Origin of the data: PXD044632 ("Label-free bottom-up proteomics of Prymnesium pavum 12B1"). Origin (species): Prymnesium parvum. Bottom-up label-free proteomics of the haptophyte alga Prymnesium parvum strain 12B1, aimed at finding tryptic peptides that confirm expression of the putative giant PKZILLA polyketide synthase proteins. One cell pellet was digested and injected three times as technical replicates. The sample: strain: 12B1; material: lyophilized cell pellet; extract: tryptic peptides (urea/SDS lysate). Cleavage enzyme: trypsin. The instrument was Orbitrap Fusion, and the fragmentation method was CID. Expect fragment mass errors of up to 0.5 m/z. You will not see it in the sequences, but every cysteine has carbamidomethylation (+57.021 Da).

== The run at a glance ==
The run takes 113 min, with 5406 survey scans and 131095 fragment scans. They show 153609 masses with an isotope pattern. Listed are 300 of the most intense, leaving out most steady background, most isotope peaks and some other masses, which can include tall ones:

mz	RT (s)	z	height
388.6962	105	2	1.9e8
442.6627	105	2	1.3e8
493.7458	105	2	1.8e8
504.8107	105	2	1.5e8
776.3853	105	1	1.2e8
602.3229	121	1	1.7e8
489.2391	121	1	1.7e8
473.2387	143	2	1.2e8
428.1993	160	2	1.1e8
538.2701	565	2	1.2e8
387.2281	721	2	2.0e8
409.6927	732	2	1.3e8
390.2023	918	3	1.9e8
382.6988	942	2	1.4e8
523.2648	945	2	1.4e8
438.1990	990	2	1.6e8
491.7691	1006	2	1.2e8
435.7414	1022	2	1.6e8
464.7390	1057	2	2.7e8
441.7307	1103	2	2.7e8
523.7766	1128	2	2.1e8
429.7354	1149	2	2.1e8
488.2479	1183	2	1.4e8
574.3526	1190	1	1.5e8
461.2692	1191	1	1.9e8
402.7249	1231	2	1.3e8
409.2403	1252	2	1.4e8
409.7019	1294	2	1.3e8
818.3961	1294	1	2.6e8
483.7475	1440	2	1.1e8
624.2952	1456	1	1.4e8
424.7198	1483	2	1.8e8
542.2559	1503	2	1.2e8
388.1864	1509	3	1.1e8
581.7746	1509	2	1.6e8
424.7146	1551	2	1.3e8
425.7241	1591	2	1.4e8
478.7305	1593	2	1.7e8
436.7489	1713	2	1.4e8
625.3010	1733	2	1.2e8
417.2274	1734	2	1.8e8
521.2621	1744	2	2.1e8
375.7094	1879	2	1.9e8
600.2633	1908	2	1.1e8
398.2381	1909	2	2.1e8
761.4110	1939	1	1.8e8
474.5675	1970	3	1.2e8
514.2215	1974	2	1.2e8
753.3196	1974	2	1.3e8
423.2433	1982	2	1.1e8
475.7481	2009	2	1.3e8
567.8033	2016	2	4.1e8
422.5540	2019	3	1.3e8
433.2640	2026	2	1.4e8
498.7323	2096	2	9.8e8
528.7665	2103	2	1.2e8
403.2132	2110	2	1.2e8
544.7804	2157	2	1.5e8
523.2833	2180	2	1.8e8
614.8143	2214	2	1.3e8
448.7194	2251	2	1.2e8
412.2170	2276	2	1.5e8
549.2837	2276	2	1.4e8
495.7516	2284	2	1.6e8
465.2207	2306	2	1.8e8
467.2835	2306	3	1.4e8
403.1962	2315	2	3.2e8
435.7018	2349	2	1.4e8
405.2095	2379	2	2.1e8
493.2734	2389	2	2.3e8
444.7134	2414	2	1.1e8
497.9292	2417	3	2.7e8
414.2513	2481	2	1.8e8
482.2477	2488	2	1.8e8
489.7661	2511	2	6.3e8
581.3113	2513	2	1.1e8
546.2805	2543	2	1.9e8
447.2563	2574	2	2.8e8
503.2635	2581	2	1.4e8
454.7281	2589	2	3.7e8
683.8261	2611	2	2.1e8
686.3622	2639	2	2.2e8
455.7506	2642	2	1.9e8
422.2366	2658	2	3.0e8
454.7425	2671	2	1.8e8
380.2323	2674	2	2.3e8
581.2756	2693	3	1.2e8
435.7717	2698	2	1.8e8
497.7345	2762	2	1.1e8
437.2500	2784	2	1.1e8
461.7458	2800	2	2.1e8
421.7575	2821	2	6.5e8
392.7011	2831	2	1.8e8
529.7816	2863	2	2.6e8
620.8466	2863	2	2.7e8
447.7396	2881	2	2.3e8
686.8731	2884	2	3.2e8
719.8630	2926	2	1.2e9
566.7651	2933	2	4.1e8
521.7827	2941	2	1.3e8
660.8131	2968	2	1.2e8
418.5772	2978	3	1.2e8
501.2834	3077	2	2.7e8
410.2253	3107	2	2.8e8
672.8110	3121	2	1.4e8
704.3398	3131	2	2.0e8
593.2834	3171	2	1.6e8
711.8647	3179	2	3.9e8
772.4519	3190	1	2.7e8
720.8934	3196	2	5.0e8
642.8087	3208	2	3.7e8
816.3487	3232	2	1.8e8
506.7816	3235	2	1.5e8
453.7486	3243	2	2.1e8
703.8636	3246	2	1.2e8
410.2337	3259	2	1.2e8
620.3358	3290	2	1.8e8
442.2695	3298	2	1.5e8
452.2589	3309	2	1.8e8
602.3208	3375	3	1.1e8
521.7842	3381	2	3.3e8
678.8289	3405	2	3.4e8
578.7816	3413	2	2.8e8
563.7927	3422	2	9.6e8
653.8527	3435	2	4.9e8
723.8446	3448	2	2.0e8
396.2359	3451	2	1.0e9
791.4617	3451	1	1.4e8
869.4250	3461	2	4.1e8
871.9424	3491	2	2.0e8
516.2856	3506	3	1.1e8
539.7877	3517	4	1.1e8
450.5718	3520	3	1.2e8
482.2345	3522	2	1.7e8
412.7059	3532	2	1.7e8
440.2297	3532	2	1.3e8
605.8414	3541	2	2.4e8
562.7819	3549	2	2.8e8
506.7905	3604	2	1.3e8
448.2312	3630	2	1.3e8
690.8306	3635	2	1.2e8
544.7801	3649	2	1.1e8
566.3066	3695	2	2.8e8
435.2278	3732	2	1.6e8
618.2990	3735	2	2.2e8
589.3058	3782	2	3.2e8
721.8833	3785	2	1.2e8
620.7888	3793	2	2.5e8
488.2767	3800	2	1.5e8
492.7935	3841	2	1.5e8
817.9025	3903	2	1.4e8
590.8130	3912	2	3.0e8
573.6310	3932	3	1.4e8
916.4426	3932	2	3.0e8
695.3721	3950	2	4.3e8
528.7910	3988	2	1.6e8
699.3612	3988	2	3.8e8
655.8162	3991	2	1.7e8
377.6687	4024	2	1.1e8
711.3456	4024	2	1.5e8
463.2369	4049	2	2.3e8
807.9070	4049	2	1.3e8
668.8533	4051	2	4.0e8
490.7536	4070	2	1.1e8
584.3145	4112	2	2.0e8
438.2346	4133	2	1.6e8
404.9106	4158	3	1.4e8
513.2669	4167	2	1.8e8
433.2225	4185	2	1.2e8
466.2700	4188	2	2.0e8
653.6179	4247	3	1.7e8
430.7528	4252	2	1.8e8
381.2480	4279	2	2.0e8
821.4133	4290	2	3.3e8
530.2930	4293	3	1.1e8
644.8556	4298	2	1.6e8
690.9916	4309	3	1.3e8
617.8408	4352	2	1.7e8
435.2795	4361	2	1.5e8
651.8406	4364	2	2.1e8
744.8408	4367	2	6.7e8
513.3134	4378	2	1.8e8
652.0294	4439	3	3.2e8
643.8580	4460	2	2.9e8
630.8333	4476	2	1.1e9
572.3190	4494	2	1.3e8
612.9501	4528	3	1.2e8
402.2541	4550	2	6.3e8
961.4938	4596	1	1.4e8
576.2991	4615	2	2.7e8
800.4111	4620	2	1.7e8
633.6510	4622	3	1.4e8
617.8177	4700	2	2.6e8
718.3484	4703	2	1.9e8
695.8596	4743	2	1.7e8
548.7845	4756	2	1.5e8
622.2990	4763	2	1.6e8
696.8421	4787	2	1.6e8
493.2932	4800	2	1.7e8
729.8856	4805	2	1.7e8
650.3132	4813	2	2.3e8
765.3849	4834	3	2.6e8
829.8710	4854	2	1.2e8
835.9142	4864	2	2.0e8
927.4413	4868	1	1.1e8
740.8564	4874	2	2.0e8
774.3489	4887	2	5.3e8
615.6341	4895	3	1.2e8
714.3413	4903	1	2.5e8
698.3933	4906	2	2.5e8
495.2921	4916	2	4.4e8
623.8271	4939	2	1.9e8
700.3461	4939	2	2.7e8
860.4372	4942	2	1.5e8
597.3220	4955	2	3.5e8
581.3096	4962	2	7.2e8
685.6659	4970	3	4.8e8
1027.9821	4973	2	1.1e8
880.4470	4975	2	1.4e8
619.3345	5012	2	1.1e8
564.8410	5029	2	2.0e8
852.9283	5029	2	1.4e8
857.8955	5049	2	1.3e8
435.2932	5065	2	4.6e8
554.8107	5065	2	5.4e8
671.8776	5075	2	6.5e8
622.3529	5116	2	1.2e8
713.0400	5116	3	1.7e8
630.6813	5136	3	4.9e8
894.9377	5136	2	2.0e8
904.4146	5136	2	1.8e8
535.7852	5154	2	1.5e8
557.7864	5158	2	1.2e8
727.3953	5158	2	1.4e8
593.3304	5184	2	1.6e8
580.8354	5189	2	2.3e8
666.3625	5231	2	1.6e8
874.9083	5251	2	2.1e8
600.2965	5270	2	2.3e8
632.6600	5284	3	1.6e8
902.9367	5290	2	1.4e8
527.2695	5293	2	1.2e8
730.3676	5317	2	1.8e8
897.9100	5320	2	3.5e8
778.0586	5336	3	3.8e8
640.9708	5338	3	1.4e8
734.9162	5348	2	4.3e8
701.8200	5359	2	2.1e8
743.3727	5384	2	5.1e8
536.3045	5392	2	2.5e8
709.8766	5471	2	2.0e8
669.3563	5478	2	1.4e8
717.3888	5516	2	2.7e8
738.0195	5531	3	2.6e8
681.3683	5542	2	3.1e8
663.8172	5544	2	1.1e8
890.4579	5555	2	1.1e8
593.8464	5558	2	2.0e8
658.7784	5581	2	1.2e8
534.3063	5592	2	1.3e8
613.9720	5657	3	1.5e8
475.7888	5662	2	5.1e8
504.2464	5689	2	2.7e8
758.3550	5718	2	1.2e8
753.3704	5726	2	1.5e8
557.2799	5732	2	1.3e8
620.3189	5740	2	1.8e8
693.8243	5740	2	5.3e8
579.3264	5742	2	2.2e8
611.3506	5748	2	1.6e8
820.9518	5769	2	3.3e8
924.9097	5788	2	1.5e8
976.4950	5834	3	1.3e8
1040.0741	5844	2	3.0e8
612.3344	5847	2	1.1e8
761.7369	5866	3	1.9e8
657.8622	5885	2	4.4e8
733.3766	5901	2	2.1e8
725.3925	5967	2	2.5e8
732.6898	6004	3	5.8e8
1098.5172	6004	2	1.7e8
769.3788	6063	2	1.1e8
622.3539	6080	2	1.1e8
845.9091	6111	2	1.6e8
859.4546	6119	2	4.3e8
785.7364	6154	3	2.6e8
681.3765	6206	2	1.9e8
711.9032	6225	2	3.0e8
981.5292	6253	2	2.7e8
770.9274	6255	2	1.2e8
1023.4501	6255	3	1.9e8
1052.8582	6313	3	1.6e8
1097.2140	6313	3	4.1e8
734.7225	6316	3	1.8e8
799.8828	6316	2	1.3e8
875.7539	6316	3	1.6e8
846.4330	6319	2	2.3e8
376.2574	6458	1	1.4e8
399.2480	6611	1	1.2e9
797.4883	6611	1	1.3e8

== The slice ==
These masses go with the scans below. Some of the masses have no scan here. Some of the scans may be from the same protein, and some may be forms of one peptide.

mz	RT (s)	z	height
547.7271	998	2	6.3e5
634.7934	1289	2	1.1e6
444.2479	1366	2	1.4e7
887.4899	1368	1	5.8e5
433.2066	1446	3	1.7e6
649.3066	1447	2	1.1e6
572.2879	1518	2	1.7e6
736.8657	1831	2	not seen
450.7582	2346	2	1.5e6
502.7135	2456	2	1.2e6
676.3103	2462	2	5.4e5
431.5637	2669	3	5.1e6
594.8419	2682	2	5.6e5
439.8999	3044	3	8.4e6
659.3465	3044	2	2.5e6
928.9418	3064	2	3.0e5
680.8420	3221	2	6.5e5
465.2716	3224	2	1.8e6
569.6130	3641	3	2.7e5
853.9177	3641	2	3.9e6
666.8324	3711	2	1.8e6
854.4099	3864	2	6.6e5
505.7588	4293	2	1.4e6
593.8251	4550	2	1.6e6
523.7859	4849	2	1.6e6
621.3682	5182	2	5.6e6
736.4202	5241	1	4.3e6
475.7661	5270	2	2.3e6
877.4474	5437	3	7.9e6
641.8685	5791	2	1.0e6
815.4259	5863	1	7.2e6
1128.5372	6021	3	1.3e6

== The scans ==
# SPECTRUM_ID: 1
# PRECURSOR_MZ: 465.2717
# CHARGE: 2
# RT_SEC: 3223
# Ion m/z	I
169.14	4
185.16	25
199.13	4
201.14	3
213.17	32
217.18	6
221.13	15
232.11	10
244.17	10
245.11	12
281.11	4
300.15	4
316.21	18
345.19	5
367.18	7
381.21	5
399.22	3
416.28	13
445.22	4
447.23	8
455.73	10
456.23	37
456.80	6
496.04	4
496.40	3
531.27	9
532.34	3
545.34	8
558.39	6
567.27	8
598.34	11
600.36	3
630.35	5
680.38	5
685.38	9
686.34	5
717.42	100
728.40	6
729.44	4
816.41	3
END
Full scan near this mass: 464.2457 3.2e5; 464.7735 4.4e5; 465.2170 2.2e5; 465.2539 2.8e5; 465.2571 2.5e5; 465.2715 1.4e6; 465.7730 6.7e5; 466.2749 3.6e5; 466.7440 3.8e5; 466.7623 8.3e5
Interpretation: IVSVENLR 0.99
Protein: Phosphatidylinositol 3-kinase (AB1Y20_003170, A0AB34JDJ2)
Matched peaks:
  185.16 a2
  213.17 b2
  300.15 b3
  381.21 b4-H2O
  399.22 b4
  456.23 prec-H2O²⁺
  531.27 y4
  532.34 y4 M+1
  630.35 y5
  717.42 y6
  816.41 y7

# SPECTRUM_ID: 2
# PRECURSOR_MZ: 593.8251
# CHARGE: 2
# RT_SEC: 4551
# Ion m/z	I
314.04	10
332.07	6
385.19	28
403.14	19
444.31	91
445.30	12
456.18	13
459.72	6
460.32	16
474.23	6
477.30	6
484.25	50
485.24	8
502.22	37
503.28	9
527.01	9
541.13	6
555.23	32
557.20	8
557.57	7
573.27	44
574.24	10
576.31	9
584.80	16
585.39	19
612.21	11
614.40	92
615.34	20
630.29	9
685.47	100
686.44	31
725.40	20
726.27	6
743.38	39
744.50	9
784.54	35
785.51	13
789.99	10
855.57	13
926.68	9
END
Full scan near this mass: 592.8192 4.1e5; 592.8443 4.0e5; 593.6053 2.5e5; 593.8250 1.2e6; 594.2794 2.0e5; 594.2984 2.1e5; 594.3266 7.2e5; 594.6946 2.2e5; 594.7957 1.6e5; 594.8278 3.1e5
Interpretation: EMAAVAGLPLSK 0.99
Protein: Phospholipid/glycerol acyltransferase domain-containing protein (AB1Y20_004176, A0AB34J6V4)
Matched peaks:
  314.04 b3-H2O
  332.07 b3
  385.19 b4-H2O
  403.14 b4
  444.31 y4
  445.30 y4 M+1
  474.23 a5
  484.25 b5-H2O
  485.24 b5-H2O M+1
  502.22 b5
  503.28 b5 M+1
  555.23 b6-H2O
  557.57 y5
  573.27 b6
  574.24 b6 M+1
  584.80 prec-H2O²⁺
  612.21 b7-H2O
  614.40 y6
  615.34 y6 M+1
  630.29 b7
  685.47 y7
  686.44 y7 M+1
  725.40 b8-H2O
  726.27 b8-H2O M+1
  743.38 b8
  744.50 b8 M+1
  784.54 y8
  785.51 y8 M+1
  855.57 y9
  926.68 y10

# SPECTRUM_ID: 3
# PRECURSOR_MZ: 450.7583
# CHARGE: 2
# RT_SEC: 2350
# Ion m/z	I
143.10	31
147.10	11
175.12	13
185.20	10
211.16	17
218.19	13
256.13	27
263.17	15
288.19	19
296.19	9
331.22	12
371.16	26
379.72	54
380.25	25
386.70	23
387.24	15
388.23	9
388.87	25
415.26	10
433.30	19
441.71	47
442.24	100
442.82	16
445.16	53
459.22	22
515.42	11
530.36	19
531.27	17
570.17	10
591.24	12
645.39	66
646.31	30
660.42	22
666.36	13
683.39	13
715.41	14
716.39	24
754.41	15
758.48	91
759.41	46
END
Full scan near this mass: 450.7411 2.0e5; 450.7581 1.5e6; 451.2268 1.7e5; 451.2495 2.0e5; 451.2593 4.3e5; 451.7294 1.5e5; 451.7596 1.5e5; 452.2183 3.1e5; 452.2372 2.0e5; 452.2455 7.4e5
Interpretation: AALDAQLAK 0.99
Protein: GB1/RHD3-type G domain-containing protein (AB1Y20_023091, A0AB34JFR9)
Matched peaks:
  143.10 b2
  147.10 y1
  218.19 y2
  256.13 b3
  331.22 y3
  371.16 b4
  379.72 y7²⁺
  415.26 y8²⁺
  441.71 prec-H2O²⁺
  459.22 y4
  530.36 y5
  570.17 b6
  645.39 y6
  646.31 y6 M+1
  666.36 b7-NH3
  683.39 b7
  754.41 b8
  758.48 y7
  759.41 y7 M+1

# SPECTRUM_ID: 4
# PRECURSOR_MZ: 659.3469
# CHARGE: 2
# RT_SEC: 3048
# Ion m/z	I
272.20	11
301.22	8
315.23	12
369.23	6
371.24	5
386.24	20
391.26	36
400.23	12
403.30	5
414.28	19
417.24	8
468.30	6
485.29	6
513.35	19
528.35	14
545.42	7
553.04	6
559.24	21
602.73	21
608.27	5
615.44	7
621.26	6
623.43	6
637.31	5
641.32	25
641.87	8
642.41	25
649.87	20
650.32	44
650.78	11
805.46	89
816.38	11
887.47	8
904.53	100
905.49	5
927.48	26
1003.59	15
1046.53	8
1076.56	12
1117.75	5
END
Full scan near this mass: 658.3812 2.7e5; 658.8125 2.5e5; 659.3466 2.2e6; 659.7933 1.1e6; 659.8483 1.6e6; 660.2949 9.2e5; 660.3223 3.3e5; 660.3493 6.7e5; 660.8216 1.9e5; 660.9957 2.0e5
Interpretation: LSNVVYNHPFK 0.99
Protein: HIG1 domain-containing protein (AB1Y20_001043, A0AB34KCE9)
Matched peaks:
  315.23 b3
  386.24 a4
  391.26 y3
  403.30 y6²⁺
  414.28 b4
  485.29 a5
  513.35 b5
  528.35 y4
  559.24 y9²⁺
  602.73 y10²⁺
  642.41 y5
  650.32 prec-H2O²⁺
  805.46 y6
  887.47 y7-NH3
  904.53 y7
  905.49 y7 M+1
  927.48 b8
  1003.59 y8
  1117.75 y9

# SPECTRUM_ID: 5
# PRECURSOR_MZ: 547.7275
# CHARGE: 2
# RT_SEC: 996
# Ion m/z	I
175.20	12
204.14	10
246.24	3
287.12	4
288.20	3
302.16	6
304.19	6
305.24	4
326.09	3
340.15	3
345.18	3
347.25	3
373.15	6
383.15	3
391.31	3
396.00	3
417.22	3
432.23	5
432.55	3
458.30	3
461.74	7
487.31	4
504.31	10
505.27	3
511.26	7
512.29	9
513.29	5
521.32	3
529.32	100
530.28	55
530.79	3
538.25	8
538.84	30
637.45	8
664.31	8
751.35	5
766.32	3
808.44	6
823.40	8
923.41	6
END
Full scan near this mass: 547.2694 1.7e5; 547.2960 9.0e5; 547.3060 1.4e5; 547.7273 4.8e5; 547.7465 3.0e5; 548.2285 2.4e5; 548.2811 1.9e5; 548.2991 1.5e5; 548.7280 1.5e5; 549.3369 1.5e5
Interpretation: GNDGSCSLER 0.99
Protein: Receptor ligand binding region domain-containing protein (AB1Y20_022496, A0AB34JJQ2)
Matched peaks:
  175.20 y1
  304.19 y2
  326.09 b4-H2O
  417.22 y3
  487.31 y4-NH3
  504.31 y4
  505.27 y4 M+1
  538.84 prec-H2O²⁺
  664.31 y5
  751.35 y6
  808.44 y7
  923.41 y8

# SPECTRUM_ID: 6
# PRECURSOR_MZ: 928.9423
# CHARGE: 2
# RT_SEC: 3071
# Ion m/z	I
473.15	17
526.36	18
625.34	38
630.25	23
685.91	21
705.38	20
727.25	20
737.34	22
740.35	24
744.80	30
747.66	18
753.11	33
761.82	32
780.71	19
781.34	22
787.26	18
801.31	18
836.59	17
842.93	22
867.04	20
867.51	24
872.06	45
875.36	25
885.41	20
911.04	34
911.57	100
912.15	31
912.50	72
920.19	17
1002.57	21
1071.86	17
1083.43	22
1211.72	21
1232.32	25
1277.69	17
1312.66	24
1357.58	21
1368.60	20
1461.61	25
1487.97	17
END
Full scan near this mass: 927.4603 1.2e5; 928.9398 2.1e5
Interpretation: KLESSTQTEIDTYEGR 0.90
Protein: GB1/RHD3-type G domain-containing protein (AB1Y20_023091, A0AB34JFR9)
Matched peaks:
  625.34 y5
  740.35 y6
  875.36 b8
  920.19 prec-H2O²⁺
  1083.43 y9
  1211.72 y10
  1312.66 y11

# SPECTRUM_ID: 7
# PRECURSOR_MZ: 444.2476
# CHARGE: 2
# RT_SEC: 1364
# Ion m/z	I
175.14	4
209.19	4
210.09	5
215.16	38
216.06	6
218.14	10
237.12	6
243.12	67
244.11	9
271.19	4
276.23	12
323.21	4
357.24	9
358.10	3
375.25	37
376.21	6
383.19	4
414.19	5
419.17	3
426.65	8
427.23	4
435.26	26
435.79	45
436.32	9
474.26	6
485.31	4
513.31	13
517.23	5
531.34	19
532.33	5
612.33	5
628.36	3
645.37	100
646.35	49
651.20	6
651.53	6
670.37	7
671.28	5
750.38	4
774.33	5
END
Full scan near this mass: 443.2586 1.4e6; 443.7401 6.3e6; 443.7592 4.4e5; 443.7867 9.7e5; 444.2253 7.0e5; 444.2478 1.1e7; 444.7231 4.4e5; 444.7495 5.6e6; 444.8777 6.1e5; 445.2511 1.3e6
Interpretation: LENGVVTR 0.99
Protein: HIG1 domain-containing protein (AB1Y20_001043, A0AB34KCE9)
Matched peaks:
  175.14 y1
  215.16 a2
  243.12 b2
  276.23 y2
  323.21 y6²⁺
  357.24 b3 or y3-H2O
  375.25 y3
  376.21 y3 M+1
  414.19 b4
  435.26 prec-H2O²⁺
  474.26 y4
  485.31 a5
  513.31 b5
  531.34 y5
  532.33 y5 M+1
  612.33 b6
  628.36 y6-NH3
  645.37 y6
  646.35 y6 M+1

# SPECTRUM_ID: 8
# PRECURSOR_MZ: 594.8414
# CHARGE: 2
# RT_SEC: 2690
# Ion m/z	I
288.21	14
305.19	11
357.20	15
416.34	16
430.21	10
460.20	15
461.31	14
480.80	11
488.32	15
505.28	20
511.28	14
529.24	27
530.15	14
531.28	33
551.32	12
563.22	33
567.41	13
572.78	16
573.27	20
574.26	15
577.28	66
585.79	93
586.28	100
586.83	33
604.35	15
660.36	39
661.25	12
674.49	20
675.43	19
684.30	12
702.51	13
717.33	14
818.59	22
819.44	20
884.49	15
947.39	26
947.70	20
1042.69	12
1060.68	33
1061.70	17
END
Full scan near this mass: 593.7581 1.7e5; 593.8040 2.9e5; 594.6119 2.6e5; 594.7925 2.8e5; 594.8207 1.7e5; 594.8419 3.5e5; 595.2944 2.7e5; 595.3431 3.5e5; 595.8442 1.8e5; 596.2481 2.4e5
Interpretation: KLETLVAEASK 0.99
Protein: Protein kinase domain-containing protein (AB1Y20_008528, A0AB34IQJ6)
Matched peaks:
  288.21 y3-NH3
  305.19 y3
  416.34 y4-H2O
  488.32 y5-NH3
  505.28 y5
  531.28 y10²⁺
  567.41 b5-H2O
  586.28 prec-H2O²⁺
  604.35 y6
  717.33 y7
  818.59 y8
  884.49 b8
  947.39 y9
  1042.69 b10
  1060.68 y10
  1061.70 y10 M+1

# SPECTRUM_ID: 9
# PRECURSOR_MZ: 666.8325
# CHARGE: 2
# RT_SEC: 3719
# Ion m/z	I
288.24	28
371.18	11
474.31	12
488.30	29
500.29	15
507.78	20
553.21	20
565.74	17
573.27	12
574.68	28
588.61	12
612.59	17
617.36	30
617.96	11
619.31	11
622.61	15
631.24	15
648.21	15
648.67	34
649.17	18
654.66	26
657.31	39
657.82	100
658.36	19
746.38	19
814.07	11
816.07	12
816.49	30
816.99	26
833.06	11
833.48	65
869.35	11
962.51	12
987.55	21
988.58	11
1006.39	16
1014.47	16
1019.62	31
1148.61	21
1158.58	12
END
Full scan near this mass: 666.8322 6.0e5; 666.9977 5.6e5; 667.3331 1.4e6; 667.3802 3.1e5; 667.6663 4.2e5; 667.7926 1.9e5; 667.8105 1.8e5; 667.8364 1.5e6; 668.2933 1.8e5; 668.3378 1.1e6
Interpretation: LAEGESEESLLR 0.99
Protein: Phosphatidylinositol 3-kinase (AB1Y20_003170, A0AB34JDJ2)
Matched peaks:
  288.24 y2
  371.18 b4
  488.30 y4
  500.29 b5
  617.36 y5
  657.82 prec-H2O²⁺
  746.38 y6
  816.49 y7-NH3
  833.48 y7
  962.51 y8
  1019.62 y9
  1148.61 y10
  1158.58 b11

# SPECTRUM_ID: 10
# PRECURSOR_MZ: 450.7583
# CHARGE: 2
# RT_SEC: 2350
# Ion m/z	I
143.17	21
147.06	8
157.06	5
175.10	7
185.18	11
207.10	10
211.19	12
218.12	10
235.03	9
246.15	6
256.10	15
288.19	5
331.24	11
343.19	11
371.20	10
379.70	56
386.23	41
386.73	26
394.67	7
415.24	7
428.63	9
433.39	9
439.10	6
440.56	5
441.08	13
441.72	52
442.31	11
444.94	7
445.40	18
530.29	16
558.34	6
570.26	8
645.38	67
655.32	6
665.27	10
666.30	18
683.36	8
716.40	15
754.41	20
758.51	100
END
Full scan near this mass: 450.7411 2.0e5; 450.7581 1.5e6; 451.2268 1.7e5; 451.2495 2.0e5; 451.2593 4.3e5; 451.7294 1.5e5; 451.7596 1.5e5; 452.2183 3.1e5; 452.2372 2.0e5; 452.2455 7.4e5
Same precursor as scan 3 and at about the same time. Shared peaks include that scan's y1, y2, y3, y5, y6, y7, y7²⁺ and y8²⁺.
Interpretation: AALDAQLAK 0.99
Protein: GB1/RHD3-type G domain-containing protein (AB1Y20_023091, A0AB34JFR9)
Matched peaks:
  143.17 b2
  147.06 y1
  218.12 y2
  256.10 b3
  331.24 y3
  343.19 a4
  371.20 b4
  379.70 y7²⁺
  415.24 y8²⁺
  441.72 prec-H2O²⁺
  530.29 y5
  570.26 b6
  645.38 y6
  655.32 a7
  666.30 b7-NH3
  683.36 b7
  754.41 b8
  758.51 y7

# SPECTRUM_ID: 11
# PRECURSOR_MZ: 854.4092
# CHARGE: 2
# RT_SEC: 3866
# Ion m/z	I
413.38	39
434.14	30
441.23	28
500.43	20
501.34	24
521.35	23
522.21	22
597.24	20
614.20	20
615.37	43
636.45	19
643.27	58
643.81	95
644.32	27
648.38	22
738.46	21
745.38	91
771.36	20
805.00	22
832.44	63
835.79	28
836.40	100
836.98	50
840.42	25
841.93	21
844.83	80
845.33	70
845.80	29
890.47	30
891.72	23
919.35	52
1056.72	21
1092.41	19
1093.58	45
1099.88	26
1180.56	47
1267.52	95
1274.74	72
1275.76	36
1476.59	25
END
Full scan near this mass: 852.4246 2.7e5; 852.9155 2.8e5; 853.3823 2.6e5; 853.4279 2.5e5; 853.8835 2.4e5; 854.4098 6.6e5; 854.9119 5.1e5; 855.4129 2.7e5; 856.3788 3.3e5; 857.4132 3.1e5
Interpretation: VPMISSSSSSPTLSN[+0.9840]GR 0.95
Protein: Receptor ligand binding region domain-containing protein (AB1Y20_022496, A0AB34JJQ2)
Matched peaks:
  434.14 y4
  441.23 b4
  500.43 a5
  597.24 b6-H2O
  615.37 b6
  648.38 y6
  745.38 y7
  771.36 b8-H2O
  805.00 y16²⁺
  832.44 y8
  845.33 prec-H2O²⁺
  919.35 y9
  1093.58 y11
  1180.56 y12
  1267.52 y13
  1274.74 b13
  1275.76 b13 M+1
  1476.59 b15

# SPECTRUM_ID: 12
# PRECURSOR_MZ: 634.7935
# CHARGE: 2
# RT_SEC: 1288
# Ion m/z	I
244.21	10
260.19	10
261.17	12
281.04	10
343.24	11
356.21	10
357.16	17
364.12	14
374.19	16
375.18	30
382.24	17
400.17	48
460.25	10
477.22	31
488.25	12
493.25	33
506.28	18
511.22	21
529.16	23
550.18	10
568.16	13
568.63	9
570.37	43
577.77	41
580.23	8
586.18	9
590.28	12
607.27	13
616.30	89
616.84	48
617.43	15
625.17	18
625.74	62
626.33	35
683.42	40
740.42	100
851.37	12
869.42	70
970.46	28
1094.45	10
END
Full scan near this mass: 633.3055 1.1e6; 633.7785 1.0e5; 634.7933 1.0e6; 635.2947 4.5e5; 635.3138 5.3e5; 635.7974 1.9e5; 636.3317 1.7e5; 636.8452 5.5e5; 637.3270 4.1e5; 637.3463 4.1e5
Interpretation: GGPSTEGGPEGPAR 0.99
Protein: Phosphatidylinositol 3-kinase (AB1Y20_003170, A0AB34JDJ2)
Matched peaks:
  281.04 b4-H2O
  343.24 y3
  382.24 b5-H2O or y4-H2O
  400.17 y4 or b5
  511.22 b6-H2O or y5-H2O
  529.16 b6 or y5
  568.16 b7-H2O
  577.77 y12²⁺
  586.18 b7
  625.17 b8-H2O
  625.74 prec-H2O²⁺
  683.42 y7
  740.42 y8
  851.37 b10-H2O or y9-H2O
  869.42 y9
  970.46 y10
  1094.45 b13

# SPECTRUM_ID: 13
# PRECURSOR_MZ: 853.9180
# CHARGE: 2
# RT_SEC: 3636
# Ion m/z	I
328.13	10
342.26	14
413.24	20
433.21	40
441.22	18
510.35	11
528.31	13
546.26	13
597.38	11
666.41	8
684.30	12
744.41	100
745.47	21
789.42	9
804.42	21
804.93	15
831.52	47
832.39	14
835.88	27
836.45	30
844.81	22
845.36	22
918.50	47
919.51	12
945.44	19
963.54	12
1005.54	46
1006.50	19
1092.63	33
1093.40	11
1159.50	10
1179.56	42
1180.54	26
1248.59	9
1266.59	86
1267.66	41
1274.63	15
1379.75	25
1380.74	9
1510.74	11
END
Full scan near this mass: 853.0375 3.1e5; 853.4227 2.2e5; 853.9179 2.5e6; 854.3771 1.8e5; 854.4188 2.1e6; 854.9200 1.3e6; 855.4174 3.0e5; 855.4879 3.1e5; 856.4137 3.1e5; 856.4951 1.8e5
Interpretation: VPMISSSSSSPTLSNGR 0.99
Protein: Receptor ligand binding region domain-containing protein (AB1Y20_022496, A0AB34JJQ2)
Matched peaks:
  328.13 b3
  413.24 a4
  433.21 y4
  441.22 b4
  510.35 b5-H2O
  528.31 b5
  546.26 y5
  597.38 b6-H2O
  684.30 b7-H2O
  744.41 y7
  745.47 y7 M+1
  789.42 b8
  804.42 y16²⁺
  831.52 y8
  832.39 y8 M+1
  844.81 prec-H2O²⁺
  918.50 y9
  919.51 y9 M+1
  945.44 b10-H2O
  963.54 b10
  1005.54 y10
  1006.50 y10 M+1
  1092.63 y11
  1179.56 y12
  1180.54 y12 M+1
  1248.59 y13-H2O
  1266.59 y13
  1267.66 y13 M+1
  1274.63 b13
  1379.75 y14
  1380.74 y14 M+1
  1510.74 y15

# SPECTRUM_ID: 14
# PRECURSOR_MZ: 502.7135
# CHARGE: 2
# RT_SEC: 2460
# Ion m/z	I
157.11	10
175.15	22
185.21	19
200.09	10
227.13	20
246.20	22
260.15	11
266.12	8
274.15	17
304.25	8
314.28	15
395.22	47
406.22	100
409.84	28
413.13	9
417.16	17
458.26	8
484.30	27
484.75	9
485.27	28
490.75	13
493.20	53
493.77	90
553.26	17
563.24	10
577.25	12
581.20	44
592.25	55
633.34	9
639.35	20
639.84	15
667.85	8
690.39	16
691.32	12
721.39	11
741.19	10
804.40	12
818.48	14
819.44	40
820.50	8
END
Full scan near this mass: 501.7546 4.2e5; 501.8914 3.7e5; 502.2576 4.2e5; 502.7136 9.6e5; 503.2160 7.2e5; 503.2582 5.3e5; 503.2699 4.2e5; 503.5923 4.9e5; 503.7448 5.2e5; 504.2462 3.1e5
Interpretation: EGPEWCAR 0.99
Protein: C2 domain-containing protein (AB1Y20_005432, A0AB34J675)
Matched peaks:
  157.11 y1-H2O
  175.15 y1
  246.20 y2
  266.12 b3-H2O
  395.22 b4-H2O
  406.22 y3
  409.84 y6²⁺
  413.13 b4
  493.77 prec-H2O²⁺
  581.20 b5-H2O
  592.25 y4
  721.39 y5
  818.48 y6

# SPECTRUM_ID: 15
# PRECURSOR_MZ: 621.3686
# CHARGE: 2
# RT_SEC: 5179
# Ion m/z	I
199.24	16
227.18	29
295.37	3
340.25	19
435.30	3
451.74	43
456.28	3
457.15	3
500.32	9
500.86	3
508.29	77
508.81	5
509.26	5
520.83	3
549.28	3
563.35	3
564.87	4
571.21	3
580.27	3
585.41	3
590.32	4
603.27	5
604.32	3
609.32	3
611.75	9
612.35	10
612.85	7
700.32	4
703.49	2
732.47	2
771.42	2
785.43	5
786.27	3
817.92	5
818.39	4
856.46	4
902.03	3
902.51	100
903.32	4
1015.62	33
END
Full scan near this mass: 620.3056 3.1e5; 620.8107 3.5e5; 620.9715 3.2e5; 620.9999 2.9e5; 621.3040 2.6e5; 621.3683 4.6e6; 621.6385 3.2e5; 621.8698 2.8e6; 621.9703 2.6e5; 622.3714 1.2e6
Interpretation: IILPNQQFLR 0.99
Protein: Amine oxidase (AB1Y20_006570, A0AB34J111)
Matched peaks:
  199.24 a2
  227.18 b2
  340.25 b3
  435.30 y3
  451.74 y7²⁺
  508.29 y8²⁺
  563.35 y4
  564.87 y9²⁺
  612.35 prec-H2O²⁺
  902.51 y7
  903.32 y7 M+1
  1015.62 y8

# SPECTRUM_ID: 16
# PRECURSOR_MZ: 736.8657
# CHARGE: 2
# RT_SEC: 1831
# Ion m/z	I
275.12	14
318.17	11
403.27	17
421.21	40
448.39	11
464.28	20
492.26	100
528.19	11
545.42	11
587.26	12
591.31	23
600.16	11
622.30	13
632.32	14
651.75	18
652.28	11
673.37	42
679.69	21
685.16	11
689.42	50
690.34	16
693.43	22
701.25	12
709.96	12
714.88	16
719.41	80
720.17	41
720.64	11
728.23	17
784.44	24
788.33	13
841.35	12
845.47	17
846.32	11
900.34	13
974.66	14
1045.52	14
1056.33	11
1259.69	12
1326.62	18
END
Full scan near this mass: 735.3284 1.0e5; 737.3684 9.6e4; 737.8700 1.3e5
Interpretation: VAAGEAEGVGSQAAQK 0.99
Protein: Uncharacterized protein (AB1Y20_000324, A0AB34K7L2)
Matched peaks:
  275.12 y2
  528.19 y5-NH3
  545.42 y5
  632.32 y6
  651.75 y14²⁺
  685.16 b8
  689.42 y7
  690.34 y7 M+1
  784.44 b9
  788.33 y8
  841.35 b10
  845.47 y9
  846.32 y9 M+1
  1045.52 y11
  1326.62 b15

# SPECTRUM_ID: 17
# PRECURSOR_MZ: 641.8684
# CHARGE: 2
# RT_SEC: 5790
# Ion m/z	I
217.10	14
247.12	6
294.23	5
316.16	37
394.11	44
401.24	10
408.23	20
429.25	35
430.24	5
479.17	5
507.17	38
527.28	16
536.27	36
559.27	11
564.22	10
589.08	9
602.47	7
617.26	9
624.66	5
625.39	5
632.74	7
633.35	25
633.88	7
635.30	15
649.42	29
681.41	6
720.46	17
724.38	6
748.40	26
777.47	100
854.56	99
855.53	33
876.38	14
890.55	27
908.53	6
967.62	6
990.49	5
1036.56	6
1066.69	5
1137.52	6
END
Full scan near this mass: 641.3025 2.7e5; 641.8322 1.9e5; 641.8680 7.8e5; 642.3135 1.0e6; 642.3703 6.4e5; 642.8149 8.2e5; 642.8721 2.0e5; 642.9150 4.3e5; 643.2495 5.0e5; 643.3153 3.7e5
Interpretation: SEVIPVVGDVLR 0.90
Protein: GB1/RHD3-type G domain-containing protein (AB1Y20_023091, A0AB34JFR9)
Matched peaks:
  217.10 b2
  316.16 b3
  401.24 a4
  429.25 b4
  430.24 b4 M+1
  559.27 y5
  625.39 b6
  724.38 b7
  854.56 y8
  855.53 y8 M+1
  967.62 y9
  1066.69 y10

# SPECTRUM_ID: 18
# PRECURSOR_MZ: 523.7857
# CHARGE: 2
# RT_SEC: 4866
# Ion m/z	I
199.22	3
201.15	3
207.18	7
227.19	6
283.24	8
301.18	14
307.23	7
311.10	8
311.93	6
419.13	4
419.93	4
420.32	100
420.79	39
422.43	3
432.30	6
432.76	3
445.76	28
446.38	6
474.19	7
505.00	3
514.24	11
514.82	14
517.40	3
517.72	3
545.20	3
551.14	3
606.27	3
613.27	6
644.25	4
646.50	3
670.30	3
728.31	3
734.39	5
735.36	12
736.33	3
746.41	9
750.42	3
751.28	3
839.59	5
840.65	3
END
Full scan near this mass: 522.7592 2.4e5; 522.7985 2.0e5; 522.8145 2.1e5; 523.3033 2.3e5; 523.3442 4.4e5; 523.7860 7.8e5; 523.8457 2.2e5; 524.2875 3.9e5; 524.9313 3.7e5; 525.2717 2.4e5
Interpretation: VGPFTIMPGK 0.99
Protein: Amine oxidase (AB1Y20_006570, A0AB34J111)
Matched peaks:
  283.24 y3-H2O
  301.18 y3
  432.30 y4
  445.76 y8²⁺
  514.82 prec-H2O²⁺
  545.20 y5
  646.50 y6
  728.31 b7-H2O
  746.41 b7

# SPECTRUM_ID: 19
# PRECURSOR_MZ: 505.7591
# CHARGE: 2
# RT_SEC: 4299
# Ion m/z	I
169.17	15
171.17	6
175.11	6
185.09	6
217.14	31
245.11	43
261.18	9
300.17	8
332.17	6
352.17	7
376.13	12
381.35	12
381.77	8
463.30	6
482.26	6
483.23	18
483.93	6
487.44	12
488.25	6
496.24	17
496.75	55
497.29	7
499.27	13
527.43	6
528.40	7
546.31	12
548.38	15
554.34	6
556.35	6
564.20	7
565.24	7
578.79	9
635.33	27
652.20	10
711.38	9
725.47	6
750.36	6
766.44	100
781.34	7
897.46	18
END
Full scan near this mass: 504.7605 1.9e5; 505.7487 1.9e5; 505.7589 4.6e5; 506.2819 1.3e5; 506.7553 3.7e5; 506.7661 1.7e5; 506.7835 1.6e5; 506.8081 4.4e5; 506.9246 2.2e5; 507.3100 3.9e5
Interpretation: IMMSPYIR 0.85
Protein: Phospholipid/glycerol acyltransferase domain-containing protein (AB1Y20_004176, A0AB34J6V4)
Matched peaks:
  175.11 y1
  217.14 a2
  245.11 b2
  376.13 b3
  463.30 b4
  496.75 prec-H2O²⁺
  548.38 y4
  635.33 y5
  766.44 y6
  897.46 y7

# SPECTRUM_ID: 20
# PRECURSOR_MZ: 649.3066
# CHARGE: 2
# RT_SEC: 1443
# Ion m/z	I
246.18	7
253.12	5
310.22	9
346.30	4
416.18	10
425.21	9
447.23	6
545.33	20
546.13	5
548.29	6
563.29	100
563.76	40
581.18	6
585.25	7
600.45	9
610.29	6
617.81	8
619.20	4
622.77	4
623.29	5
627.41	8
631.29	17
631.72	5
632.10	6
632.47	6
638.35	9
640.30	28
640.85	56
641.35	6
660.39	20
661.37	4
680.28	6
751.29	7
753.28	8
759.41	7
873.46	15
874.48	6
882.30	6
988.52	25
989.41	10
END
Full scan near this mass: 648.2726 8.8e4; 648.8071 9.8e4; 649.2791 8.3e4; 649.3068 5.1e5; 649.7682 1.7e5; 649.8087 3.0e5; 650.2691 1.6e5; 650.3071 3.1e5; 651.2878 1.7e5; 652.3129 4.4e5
Interpretation: TAHDNVDELQR 0.99
Protein: C2 domain-containing protein (AB1Y20_005432, A0AB34J675)
Matched peaks:
  310.22 b3
  416.18 y3
  425.21 b4
  545.33 y4
  546.13 y4 M+1
  563.29 y9²⁺
  610.29 a6
  638.35 b6
  640.30 prec-H2O²⁺
  660.39 y5
  661.37 y5 M+1
  753.28 b7
  759.41 y6
  873.46 y7
  874.48 y7 M+1
  882.30 b8
  988.52 y8
  989.41 y8 M+1

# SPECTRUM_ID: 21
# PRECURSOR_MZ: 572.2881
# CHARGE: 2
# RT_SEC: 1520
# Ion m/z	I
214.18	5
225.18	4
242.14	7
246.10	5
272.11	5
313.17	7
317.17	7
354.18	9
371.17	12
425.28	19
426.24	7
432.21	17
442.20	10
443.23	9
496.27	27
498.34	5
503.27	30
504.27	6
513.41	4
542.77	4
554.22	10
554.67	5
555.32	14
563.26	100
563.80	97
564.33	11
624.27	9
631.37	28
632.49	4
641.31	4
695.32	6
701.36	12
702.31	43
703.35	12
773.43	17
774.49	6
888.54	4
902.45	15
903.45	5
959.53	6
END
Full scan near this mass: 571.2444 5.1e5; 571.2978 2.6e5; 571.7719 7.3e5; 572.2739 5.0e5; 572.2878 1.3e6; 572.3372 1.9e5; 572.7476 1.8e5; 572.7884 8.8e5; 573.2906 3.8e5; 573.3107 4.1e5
Interpretation: QLEAAQADAAR 0.99
Protein: GB1/RHD3-type G domain-containing protein (AB1Y20_023091, A0AB34JFR9)
Matched peaks:
  214.18 a2
  225.18 b2-NH3
  242.14 b2
  246.10 y2
  317.17 y3
  354.18 b3-NH3
  371.17 b3
  425.28 b4-NH3
  426.24 b4-NH3 M+1
  432.21 y4
  442.20 b4
  496.27 b5-NH3
  503.27 y5
  504.27 y5 M+1
  563.26 prec-H2O²⁺
  624.27 b6-NH3
  631.37 y6
  632.49 y6 M+1
  641.31 b6
  695.32 b7-NH3
  702.31 y7
  703.35 y7 M+1
  773.43 y8
  774.49 y8 M+1
  902.45 y9
  903.45 y9 M+1

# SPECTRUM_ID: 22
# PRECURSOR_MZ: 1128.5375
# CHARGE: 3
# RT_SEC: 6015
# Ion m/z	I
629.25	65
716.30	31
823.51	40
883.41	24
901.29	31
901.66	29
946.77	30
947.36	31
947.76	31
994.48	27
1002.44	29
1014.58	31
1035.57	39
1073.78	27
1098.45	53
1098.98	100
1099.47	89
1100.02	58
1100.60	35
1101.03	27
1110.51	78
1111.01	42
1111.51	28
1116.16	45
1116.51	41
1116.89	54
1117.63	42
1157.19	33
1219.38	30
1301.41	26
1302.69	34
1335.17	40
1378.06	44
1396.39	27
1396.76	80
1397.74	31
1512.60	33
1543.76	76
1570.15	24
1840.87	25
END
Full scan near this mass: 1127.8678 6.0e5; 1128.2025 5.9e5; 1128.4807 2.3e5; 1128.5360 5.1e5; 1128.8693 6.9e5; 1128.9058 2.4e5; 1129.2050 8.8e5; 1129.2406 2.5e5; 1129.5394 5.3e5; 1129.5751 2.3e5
Interpretation: FSGSTVNSKPSWSASGLFFGPNNLANSPPCAGK 0.60
Protein: Amine oxidase (AB1Y20_006570, A0AB34J111), if the peptide is right
Matched peaks:
  629.25 y6
  716.30 y7
  883.41 y9-H2O
  901.29 y9
  994.48 b19²⁺
  1002.44 y29³⁺
  1014.58 y10
  1073.78 y32-H2O³⁺
  1302.69 y25²⁺
  1378.06 b27²⁺
  1396.76 y14
  1397.74 y14 M+1
  1543.76 y15
  1840.87 b18

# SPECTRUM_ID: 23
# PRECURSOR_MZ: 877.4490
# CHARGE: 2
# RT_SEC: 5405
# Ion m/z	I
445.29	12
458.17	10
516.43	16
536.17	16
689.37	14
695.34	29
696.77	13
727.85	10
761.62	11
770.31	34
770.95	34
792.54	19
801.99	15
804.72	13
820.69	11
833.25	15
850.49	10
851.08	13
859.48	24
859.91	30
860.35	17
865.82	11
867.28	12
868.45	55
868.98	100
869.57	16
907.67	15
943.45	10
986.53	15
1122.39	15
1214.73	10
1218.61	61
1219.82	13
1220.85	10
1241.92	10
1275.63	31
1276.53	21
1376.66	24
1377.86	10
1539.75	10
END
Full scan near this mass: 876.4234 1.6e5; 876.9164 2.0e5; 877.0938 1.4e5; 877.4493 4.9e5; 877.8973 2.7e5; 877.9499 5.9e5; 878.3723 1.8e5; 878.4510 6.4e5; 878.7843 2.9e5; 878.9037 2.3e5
Interpretation: no confident match

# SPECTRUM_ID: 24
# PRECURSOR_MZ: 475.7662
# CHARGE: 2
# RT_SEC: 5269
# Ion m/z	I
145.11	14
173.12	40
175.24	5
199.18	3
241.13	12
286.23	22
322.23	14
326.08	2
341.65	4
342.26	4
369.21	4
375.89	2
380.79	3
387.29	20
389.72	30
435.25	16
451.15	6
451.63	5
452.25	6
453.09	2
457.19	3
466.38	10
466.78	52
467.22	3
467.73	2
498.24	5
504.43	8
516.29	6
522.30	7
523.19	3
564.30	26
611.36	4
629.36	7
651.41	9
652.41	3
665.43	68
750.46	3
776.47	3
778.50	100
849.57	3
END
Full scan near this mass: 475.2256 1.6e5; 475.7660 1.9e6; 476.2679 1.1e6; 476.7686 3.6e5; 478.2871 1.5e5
Interpretation: TALTELFR 0.99
Protein: GB1/RHD3-type G domain-containing protein (AB1Y20_023091, A0AB34JFR9)
Matched peaks:
  145.11 a2
  173.12 b2
  175.24 y1
  286.23 b3
  322.23 y2
  369.21 b4-H2O
  387.29 b4
  389.72 y6²⁺
  435.25 y3
  466.78 prec-H2O²⁺
  498.24 b5-H2O
  516.29 b5
  564.30 y4
  611.36 b6-H2O
  629.36 b6
  665.43 y5
  776.47 b7
  778.50 y6
  849.57 y7

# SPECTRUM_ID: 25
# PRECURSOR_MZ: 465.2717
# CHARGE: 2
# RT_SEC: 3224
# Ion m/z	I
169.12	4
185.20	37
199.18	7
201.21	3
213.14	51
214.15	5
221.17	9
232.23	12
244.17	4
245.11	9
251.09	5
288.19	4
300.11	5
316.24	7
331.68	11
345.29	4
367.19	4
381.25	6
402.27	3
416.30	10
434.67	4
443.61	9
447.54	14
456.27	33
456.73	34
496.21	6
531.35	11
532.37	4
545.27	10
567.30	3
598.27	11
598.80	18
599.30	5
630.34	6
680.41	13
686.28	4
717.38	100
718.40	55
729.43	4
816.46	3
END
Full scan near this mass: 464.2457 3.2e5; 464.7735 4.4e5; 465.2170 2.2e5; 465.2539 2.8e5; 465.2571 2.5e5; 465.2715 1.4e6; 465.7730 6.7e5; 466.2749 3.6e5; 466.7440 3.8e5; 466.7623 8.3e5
Same precursor as scan 1 and at about the same time. Recurring here: that scan's b2, b3, y4, y5, y6 and y7.
Interpretation: IVSVENLR 0.99
Protein: Phosphatidylinositol 3-kinase (AB1Y20_003170, A0AB34JDJ2)
Matched peaks:
  185.20 a2
  213.14 b2
  288.19 y2
  300.11 b3
  381.25 b4-H2O
  402.27 y3
  456.73 prec-H2O²⁺
  531.35 y4
  532.37 y4 M+1
  630.34 y5
  717.38 y6
  718.40 y6 M+1
  816.46 y7

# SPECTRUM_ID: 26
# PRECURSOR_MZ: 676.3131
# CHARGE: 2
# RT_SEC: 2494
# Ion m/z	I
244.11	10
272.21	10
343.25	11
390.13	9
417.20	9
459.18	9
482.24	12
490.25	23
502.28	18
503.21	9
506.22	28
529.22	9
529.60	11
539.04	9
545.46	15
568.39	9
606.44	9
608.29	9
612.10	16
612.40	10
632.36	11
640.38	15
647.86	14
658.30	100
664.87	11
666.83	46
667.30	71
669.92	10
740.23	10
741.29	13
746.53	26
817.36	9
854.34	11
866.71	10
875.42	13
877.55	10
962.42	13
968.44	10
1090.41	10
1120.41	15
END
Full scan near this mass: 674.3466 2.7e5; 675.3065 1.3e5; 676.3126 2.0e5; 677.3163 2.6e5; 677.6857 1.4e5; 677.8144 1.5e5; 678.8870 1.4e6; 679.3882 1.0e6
Interpretation: ACGTSEGSGLGLSR 0.99
Protein: PDZ domain-containing protein (AB1Y20_001530, A0AB34K8X7)
Matched peaks:
  244.11 y2-H2O
  390.13 b4
  459.18 b5-H2O
  545.46 y5
  606.44 b6
  667.30 prec-H2O²⁺
  746.53 y8
  875.42 y9
  962.42 y10
  1090.41 b12
  1120.41 y12

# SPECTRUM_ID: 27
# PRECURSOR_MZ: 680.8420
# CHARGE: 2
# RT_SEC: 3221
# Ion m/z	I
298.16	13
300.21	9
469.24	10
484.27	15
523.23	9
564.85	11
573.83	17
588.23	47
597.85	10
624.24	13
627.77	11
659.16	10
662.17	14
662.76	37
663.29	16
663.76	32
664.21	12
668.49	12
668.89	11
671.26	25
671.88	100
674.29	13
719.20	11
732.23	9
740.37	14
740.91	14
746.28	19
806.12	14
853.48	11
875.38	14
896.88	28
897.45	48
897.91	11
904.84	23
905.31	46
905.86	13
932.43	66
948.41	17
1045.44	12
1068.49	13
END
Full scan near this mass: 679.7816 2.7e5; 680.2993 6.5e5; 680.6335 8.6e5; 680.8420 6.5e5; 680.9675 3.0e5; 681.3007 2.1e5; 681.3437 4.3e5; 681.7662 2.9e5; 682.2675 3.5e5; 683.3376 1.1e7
Interpretation: LTTIGEFDHTAR 0.99
Protein: C2 domain-containing protein (AB1Y20_005432, A0AB34J675)
Matched peaks:
  298.16 b3-H2O
  484.27 y4
  523.23 y9²⁺
  573.83 y10²⁺
  624.24 y11²⁺
  671.88 prec-H2O²⁺
  746.28 y6
  875.38 y7
  932.43 y8
  1045.44 y9

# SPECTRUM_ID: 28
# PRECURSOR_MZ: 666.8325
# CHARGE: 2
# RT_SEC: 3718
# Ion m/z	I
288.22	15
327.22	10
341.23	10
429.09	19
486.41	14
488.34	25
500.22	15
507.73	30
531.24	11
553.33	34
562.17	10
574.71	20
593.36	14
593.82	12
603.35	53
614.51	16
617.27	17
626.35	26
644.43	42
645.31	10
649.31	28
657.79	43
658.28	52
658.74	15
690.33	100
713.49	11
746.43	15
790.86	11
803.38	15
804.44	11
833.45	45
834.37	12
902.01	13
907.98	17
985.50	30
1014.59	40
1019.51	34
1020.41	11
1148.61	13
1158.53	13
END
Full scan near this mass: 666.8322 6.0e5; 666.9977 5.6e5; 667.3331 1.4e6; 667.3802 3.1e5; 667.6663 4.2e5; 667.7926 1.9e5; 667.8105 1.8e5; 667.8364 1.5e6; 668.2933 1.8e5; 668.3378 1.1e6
Same precursor as scan 9 and at about the same time. Shared peaks include that scan's b11, y2, y4, y5, y6, y7, y9 and y10.
Interpretation: LAEGESEESLLR 0.99
Protein: Phosphatidylinositol 3-kinase (AB1Y20_003170, A0AB34JDJ2)
Matched peaks:
  288.22 y2
  488.34 y4
  500.22 b5
  574.71 y10²⁺
  617.27 y5
  658.28 prec-H2O²⁺
  746.43 y6
  833.45 y7
  834.37 y7 M+1
  1019.51 y9
  1020.41 y9 M+1
  1148.61 y10
  1158.53 b11

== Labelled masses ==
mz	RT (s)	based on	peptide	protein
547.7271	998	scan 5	GNDGSCSLER	Receptor ligand binding region domain-containing protein (A0AB34JJQ2)
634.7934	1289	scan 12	GGPSTEGGPEGPAR	Phosphatidylinositol 3-kinase (A0AB34JDJ2)
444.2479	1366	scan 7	LENGVVTR	HIG1 domain-containing protein (A0AB34KCE9)
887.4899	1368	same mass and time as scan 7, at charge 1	LENGVVTR	HIG1 domain-containing protein (A0AB34KCE9)
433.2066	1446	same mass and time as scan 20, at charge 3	TAHDNVDELQR	C2 domain-containing protein (A0AB34J675)
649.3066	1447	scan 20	TAHDNVDELQR	C2 domain-containing protein (A0AB34J675)
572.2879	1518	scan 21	QLEAAQADAAR	GB1/RHD3-type G domain-containing protein (A0AB34JFR9)
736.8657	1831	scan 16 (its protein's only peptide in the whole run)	VAAGEAEGVGSQAAQK	Uncharacterized protein (A0AB34K7L2) (rests on one peptide)
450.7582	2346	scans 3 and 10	AALDAQLAK	GB1/RHD3-type G domain-containing protein (A0AB34JFR9)
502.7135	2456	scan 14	EGPEWCAR	C2 domain-containing protein (A0AB34J675)
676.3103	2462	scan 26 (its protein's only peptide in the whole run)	ACGTSEGSGLGLSR	PDZ domain-containing protein (A0AB34K8X7) (rests on one peptide)
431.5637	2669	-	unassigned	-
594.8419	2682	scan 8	KLETLVAEASK	Protein kinase domain-containing protein (A0AB34IQJ6)
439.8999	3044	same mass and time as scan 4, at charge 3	LSNVVYNHPFK	HIG1 domain-containing protein (A0AB34KCE9)
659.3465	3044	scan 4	LSNVVYNHPFK	HIG1 domain-containing protein (A0AB34KCE9)
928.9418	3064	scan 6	KLESSTQTEIDTYEGR	GB1/RHD3-type G domain-containing protein (A0AB34JFR9)
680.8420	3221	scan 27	LTTIGEFDHTAR	C2 domain-containing protein (A0AB34J675)
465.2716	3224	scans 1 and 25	IVSVENLR	Phosphatidylinositol 3-kinase (A0AB34JDJ2)
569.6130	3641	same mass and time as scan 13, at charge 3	VPMISSSSSSPTLSNGR	Receptor ligand binding region domain-containing protein (A0AB34JJQ2)
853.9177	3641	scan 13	VPMISSSSSSPTLSNGR	Receptor ligand binding region domain-containing protein (A0AB34JJQ2)
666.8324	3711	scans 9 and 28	LAEGESEESLLR	Phosphatidylinositol 3-kinase (A0AB34JDJ2)
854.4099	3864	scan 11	VPMISSSSSSPTLSN[+0.9840]GR	Receptor ligand binding region domain-containing protein (A0AB34JJQ2)
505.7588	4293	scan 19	IMMSPYIR	Phospholipid/glycerol acyltransferase domain-containing protein (A0AB34J6V4)
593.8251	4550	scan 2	EMAAVAGLPLSK	Phospholipid/glycerol acyltransferase domain-containing protein (A0AB34J6V4)
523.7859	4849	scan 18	VGPFTIMPGK	Amine oxidase (A0AB34J111)
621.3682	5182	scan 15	IILPNQQFLR	Amine oxidase (A0AB34J111)
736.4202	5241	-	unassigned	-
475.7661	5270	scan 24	TALTELFR	GB1/RHD3-type G domain-containing protein (A0AB34JFR9)
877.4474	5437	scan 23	unassigned	-
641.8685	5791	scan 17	SEVIPVVGDVLR	GB1/RHD3-type G domain-containing protein (A0AB34JFR9)
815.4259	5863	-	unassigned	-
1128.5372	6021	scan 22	FSGSTVNSKPSWSASGLFFGPNNLANSPPCAGK (uncertain)	Amine oxidase (A0AB34J111), if the peptide is right

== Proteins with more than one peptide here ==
- Scans 1, 9, 12, 25 and 28: 3 peptides of Phosphatidylinositol 3-kinase (AB1Y20_003170, A0AB34JDJ2). These scans cover residues 182-193, 450-463 and 991-998 of its 1696 residues.
- Scans 2 and 19: 2 peptides of Phospholipid/glycerol acyltransferase domain-containing protein (AB1Y20_004176, A0AB34J6V4). These scans cover residues 285-292 and 321-332 of its 360 residues.
- Scans 3, 6, 10, 17, 21 and 24: 5 peptides of GB1/RHD3-type G domain-containing protein (AB1Y20_023091, A0AB34JFR9). These scans cover residues 286-293, 530-557, 564-574 and 615-623 of its 667 residues.
- Scans 4 and 7: 2 peptides of HIG1 domain-containing protein (AB1Y20_001043, A0AB34KCE9). These scans cover residues 54-64 and 130-137 of its 230 residues.
- Scans 5, 11 and 13: 2 peptides of Receptor ligand binding region domain-containing protein (AB1Y20_022496, A0AB34JJQ2). These scans cover residues 291-300 and 573-589 of its 2678 residues.
- Scans 14, 20 and 27: 3 peptides of C2 domain-containing protein (AB1Y20_005432, A0AB34J675). These scans cover residues 304-315, 501-508 and 518-528 of its 588 residues.
- Scans 15 and 18: 2 peptides of Amine oxidase (AB1Y20_006570, A0AB34J111). These scans cover residues 129-138 and 382-391 of its 467 residues. Scan 22 may belong here too.